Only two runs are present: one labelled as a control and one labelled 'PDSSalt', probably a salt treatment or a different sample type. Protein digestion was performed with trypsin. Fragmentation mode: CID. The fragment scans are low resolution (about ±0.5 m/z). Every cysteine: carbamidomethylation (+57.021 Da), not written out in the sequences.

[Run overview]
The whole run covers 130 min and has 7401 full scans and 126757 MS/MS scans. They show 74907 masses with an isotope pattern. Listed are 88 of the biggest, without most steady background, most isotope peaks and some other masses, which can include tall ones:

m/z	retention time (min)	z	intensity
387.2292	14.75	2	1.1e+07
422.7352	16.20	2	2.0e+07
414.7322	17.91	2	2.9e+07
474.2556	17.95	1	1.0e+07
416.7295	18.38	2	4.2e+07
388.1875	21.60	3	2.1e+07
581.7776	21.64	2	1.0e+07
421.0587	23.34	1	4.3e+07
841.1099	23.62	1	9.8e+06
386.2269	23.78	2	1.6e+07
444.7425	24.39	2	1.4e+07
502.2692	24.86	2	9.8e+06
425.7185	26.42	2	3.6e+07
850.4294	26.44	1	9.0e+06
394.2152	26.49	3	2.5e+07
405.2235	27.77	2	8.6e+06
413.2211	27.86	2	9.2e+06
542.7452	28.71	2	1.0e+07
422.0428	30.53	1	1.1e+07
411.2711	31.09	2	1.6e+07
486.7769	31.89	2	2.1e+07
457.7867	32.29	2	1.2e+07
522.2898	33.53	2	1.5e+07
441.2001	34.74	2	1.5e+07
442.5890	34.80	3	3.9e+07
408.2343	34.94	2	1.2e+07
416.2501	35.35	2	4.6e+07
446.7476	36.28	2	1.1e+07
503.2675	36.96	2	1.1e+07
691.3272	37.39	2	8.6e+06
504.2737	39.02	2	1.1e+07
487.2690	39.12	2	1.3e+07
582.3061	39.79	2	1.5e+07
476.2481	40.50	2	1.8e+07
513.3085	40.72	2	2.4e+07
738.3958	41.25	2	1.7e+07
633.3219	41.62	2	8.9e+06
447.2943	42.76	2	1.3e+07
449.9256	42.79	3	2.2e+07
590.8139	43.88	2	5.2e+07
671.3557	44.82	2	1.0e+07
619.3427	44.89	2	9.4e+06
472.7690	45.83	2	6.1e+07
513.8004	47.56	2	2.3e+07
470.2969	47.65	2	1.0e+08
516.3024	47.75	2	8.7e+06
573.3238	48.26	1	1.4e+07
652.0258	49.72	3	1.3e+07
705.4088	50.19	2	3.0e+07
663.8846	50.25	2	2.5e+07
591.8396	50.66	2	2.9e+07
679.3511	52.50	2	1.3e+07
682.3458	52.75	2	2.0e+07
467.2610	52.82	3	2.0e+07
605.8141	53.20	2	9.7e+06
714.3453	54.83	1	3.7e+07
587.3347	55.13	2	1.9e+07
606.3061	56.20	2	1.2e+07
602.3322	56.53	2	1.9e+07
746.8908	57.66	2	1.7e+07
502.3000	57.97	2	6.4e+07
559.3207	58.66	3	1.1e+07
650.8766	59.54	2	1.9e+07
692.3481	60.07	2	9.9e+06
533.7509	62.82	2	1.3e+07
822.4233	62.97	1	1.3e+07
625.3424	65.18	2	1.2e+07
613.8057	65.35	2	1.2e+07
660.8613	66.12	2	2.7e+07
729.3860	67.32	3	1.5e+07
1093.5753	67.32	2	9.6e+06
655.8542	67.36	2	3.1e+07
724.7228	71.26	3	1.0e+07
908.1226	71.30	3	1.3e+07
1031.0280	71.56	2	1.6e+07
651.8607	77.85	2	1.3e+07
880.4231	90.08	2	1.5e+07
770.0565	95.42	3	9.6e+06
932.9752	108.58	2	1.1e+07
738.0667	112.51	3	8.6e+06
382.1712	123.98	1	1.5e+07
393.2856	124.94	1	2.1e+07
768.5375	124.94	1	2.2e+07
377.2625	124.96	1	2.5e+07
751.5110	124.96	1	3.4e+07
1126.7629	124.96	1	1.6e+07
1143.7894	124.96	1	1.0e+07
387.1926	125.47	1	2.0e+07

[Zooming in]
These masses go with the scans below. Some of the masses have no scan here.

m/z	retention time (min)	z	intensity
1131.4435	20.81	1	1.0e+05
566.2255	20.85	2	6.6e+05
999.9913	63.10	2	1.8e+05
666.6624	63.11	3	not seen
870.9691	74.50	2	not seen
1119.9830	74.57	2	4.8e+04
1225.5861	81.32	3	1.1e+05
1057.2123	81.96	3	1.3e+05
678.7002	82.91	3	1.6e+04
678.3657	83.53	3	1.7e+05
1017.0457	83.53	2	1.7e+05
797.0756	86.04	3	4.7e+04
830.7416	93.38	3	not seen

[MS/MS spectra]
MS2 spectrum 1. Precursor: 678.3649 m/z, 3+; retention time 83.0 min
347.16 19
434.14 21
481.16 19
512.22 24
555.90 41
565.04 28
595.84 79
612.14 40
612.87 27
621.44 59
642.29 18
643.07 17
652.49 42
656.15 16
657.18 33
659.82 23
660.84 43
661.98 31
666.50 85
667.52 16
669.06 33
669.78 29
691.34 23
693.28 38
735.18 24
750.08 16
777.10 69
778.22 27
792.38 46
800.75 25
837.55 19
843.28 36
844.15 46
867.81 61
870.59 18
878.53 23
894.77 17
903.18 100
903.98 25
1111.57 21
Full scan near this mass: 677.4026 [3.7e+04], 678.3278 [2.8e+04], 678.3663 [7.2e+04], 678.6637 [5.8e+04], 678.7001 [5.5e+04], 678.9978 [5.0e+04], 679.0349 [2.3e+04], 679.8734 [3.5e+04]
Possible peptides:
- LNSQTFPILNIVQMSATR (very likely, 90%)
Peak labels: y3 = 347.16; y4 = 434.14; y6 = 693.28; y7 = 792.38; b6 = 691.34; b11^2+ = 621.44; b13^2+ = 735.18; b14^2+ = 800.75; b15^2+ = 844.15; b10-18^2+ = 555.90; b16-18^2+ = 870.59; b10^2+ or y5 = 565.04

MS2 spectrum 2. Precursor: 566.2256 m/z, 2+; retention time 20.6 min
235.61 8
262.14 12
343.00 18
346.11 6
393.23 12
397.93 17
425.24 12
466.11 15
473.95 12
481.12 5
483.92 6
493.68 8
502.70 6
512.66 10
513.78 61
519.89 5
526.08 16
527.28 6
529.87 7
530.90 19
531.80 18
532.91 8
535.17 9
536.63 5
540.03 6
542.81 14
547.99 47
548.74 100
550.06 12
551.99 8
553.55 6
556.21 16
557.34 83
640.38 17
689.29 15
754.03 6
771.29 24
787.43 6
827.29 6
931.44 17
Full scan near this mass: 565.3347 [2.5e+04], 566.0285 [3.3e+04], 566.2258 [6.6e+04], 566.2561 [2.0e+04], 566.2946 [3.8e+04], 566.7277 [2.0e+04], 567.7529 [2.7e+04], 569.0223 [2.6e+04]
Possible peptides:
- EACMNTYDK (near certain, 99%)
Peak labels: y2 = 262.14; y3 = 425.24; y4 = 526.08; y5 = 640.38; y6 = 771.29; y7 = 931.44; y7^2+ = 466.11; b3-18 = 343.00; b6-18 = 689.29; p-18^2+ = 557.34; y4 13C = 527.28

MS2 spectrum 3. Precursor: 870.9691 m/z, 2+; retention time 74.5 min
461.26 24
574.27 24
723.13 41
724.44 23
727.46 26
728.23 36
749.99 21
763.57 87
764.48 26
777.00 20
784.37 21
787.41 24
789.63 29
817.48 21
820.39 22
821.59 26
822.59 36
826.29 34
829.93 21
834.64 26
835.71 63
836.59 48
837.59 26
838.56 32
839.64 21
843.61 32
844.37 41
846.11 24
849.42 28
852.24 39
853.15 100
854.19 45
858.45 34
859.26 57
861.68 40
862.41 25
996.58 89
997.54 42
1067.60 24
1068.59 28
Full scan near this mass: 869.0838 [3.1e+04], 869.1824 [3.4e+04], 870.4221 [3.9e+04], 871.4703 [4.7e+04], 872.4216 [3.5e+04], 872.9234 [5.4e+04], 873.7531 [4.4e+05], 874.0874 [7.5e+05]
Possible peptides:
- ALENDMAPILVIATNR (very likely, 90%)
Peak labels: y4 = 461.26; y5 = 574.27; y9 = 996.58; y10 = 1067.60; y15^2+ = 835.71; b10 = 1068.59; b7-18 = 727.46; b7-17 = 728.23; p-18^2+ = 861.68; y9 13C = 997.54

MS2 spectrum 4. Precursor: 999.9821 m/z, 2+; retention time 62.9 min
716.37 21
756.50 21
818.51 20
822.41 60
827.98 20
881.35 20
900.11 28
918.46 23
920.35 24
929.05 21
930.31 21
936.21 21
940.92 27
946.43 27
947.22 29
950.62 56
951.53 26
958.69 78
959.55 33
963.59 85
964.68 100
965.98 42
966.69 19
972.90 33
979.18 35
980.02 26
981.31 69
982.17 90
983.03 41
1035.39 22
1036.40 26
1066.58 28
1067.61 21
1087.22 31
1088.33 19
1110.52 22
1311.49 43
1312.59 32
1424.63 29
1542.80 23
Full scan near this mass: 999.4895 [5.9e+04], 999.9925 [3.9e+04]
Possible peptides: unknown

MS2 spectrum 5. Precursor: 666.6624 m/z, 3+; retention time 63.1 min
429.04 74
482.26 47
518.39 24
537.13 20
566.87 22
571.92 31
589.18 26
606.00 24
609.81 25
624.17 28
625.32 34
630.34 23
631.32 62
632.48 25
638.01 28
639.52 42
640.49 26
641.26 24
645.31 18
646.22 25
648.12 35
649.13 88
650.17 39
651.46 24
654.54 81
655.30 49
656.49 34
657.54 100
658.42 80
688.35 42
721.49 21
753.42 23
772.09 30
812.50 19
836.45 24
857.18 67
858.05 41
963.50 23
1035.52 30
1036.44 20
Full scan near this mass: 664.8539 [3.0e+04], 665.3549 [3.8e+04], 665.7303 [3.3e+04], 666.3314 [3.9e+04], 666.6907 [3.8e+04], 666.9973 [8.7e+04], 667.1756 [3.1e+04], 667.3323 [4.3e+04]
Possible peptides:
- VTGVVTCGNFPLESSFQR (very likely, 90%)
Peak labels: y4 = 537.13; y5 = 624.17; y6 = 753.42; y8 = 963.50; y8^2+ = 482.26; y12^2+ = 721.49; y13^2+ = 772.09; b10 = 1035.52; b10^2+ = 518.39; b11^2+ = 566.87; y14-18^2+ = 812.50; b10 13C = 1036.44

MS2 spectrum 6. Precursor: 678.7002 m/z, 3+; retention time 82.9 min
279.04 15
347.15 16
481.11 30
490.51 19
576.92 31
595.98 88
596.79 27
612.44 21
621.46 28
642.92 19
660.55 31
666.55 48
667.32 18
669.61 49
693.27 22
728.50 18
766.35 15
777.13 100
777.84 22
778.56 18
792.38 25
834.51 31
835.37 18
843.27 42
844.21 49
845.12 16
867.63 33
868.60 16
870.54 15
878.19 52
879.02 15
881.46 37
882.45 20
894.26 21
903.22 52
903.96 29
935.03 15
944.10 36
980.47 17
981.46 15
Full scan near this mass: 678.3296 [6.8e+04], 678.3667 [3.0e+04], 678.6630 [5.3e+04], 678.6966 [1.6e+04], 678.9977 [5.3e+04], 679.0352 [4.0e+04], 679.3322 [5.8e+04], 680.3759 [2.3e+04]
Possible peptides:
- LNSQTFPILNIVQMSATR as its M+1 isotope (toss-up, 50%)
Peak labels: y3 = 347.15; y6 = 693.27; y7 = 792.38; y16^2+ = 903.96; b11^2+ = 621.46; b15^2+ = 844.21; b11-18^2+ = 612.44; b16-18^2+ = 870.54

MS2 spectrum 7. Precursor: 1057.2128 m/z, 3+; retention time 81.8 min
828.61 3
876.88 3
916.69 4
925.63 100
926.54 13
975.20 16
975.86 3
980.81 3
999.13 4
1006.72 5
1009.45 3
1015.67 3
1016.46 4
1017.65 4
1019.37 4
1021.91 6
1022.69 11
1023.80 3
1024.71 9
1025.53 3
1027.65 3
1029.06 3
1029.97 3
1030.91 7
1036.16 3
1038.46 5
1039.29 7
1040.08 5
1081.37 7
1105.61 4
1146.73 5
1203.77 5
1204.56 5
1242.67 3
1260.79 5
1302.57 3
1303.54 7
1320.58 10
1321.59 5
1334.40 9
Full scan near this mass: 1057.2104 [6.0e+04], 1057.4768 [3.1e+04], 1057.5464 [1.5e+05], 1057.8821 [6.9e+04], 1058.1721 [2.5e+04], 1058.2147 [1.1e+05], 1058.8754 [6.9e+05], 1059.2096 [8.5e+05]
Possible peptides:
- WGSTAFNNMLVVPPGSGIVHQVNLEYLAR (very likely, 90%)
Peak labels: y9 = 1105.61; y10 = 1242.67; y15^2+ = 828.61; y17^2+ = 925.63; y18^2+ = 975.20; y19^2+ = 1024.71; y24^2+ = 1334.40; b9 = 1009.45; b12 = 1320.58; b12 13C = 1321.59

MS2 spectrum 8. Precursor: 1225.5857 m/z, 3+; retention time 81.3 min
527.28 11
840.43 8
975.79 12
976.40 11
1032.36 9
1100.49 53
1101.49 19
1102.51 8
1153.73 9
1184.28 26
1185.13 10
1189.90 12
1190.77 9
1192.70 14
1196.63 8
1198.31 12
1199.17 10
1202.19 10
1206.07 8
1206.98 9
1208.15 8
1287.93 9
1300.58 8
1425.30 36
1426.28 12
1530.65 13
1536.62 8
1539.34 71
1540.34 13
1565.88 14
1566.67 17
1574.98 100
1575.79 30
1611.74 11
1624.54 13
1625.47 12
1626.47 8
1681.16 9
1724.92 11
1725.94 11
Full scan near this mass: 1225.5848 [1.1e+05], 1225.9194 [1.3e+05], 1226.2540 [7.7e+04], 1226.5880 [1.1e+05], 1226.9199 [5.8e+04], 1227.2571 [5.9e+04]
Possible peptides:
- NSLLVAPMPTASTSQILGNNECFEPYTSNIYSR (very likely, 90%)
Peak labels: y7 = 840.43; y9 = 1100.49; y12 = 1536.62; y16^2+ = 975.79; y17^2+ = 1032.36; y20^2+ = 1196.63; y25^2+ = 1425.30; y27^2+ = 1539.34; y28^2+ = 1574.98; y29^2+ = 1624.54; y30^2+ = 1681.16; b5 = 527.28; b16 = 1611.74; b17 = 1724.92; b24^2+ = 1287.93; y28-18^2+ = 1565.88; y9 13C = 1101.49; b17 13C = 1725.94

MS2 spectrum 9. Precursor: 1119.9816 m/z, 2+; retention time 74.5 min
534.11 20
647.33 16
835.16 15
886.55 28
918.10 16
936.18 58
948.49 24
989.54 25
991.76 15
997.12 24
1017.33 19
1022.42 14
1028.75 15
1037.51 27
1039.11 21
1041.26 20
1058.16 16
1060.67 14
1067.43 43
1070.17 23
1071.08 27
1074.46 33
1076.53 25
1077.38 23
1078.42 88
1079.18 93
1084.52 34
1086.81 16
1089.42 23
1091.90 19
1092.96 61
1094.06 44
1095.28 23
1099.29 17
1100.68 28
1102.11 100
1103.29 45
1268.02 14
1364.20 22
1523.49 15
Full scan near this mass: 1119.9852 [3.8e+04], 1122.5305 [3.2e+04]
Possible peptides:
- DDSSFYTEESELTSLETER as its M+1 isotope (very likely, 85%)
Peak labels: y5 = 647.33; y8 = 948.49; y13 = 1523.49; b9 = 1074.46; y4 or b5-18 = 534.11; y7 or y14-18^2+ = 835.16

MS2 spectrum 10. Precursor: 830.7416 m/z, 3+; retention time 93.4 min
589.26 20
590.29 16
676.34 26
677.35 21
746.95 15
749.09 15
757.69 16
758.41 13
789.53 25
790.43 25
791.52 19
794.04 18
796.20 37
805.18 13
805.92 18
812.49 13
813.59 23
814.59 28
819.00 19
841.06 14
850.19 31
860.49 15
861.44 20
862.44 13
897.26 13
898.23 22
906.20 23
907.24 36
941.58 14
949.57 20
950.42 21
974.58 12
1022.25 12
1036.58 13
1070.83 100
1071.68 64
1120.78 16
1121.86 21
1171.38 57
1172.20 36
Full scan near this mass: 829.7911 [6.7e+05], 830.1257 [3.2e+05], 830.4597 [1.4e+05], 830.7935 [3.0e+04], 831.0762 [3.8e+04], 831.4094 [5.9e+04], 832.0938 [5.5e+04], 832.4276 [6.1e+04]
Possible peptides:
- NLDSDVLNEVIEISSDEAVETAK (toss-up, 60%)
Peak labels: y9 = 949.57; y10 = 1036.58; b19^2+ or y19-18^2+ = 1022.25

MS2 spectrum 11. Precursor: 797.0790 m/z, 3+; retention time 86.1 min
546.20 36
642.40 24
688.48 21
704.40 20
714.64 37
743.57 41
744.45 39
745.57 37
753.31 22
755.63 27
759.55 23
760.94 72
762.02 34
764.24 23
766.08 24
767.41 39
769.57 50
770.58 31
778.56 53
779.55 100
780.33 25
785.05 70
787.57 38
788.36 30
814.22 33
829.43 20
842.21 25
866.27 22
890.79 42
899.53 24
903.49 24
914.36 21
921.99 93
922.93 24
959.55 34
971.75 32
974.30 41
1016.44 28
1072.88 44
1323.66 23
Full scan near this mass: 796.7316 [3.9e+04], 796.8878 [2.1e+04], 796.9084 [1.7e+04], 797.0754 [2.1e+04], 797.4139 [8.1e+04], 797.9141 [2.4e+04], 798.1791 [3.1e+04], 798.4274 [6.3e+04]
Possible peptides:
- YGLEVGLTNYAAAYCTGLLLAR (very likely, 90%)
Peak labels: y6 = 642.40; y7 = 743.57; y8 = 903.49; y15^2+ = 829.43; y17^2+ = 914.36; b13 = 1323.66; b18^2+ = 959.55; b19^2+ = 1016.44; b20^2+ = 1072.88; a7 = 704.40

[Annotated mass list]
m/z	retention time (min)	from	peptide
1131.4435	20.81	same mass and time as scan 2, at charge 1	EACMNTYDK
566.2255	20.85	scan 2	EACMNTYDK
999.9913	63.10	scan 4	unassigned
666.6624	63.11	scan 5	VTGVVTCGNFPLESSFQR
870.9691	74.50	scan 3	ALENDMAPILVIATNR
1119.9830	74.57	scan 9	DDSSFYTEESELTSLETER as its M+1 isotope
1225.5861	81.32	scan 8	NSLLVAPMPTASTSQILGNNECFEPYTSNIYSR
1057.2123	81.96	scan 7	WGSTAFNNMLVVPPGSGIVHQVNLEYLAR
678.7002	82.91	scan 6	LNSQTFPILNIVQMSATR as its M+1 isotope (only a guess)
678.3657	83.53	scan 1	LNSQTFPILNIVQMSATR
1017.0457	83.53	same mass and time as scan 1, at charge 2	LNSQTFPILNIVQMSATR
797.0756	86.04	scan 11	YGLEVGLTNYAAAYCTGLLLAR
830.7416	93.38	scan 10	NLDSDVLNEVIEISSDEAVETAK (uncertain)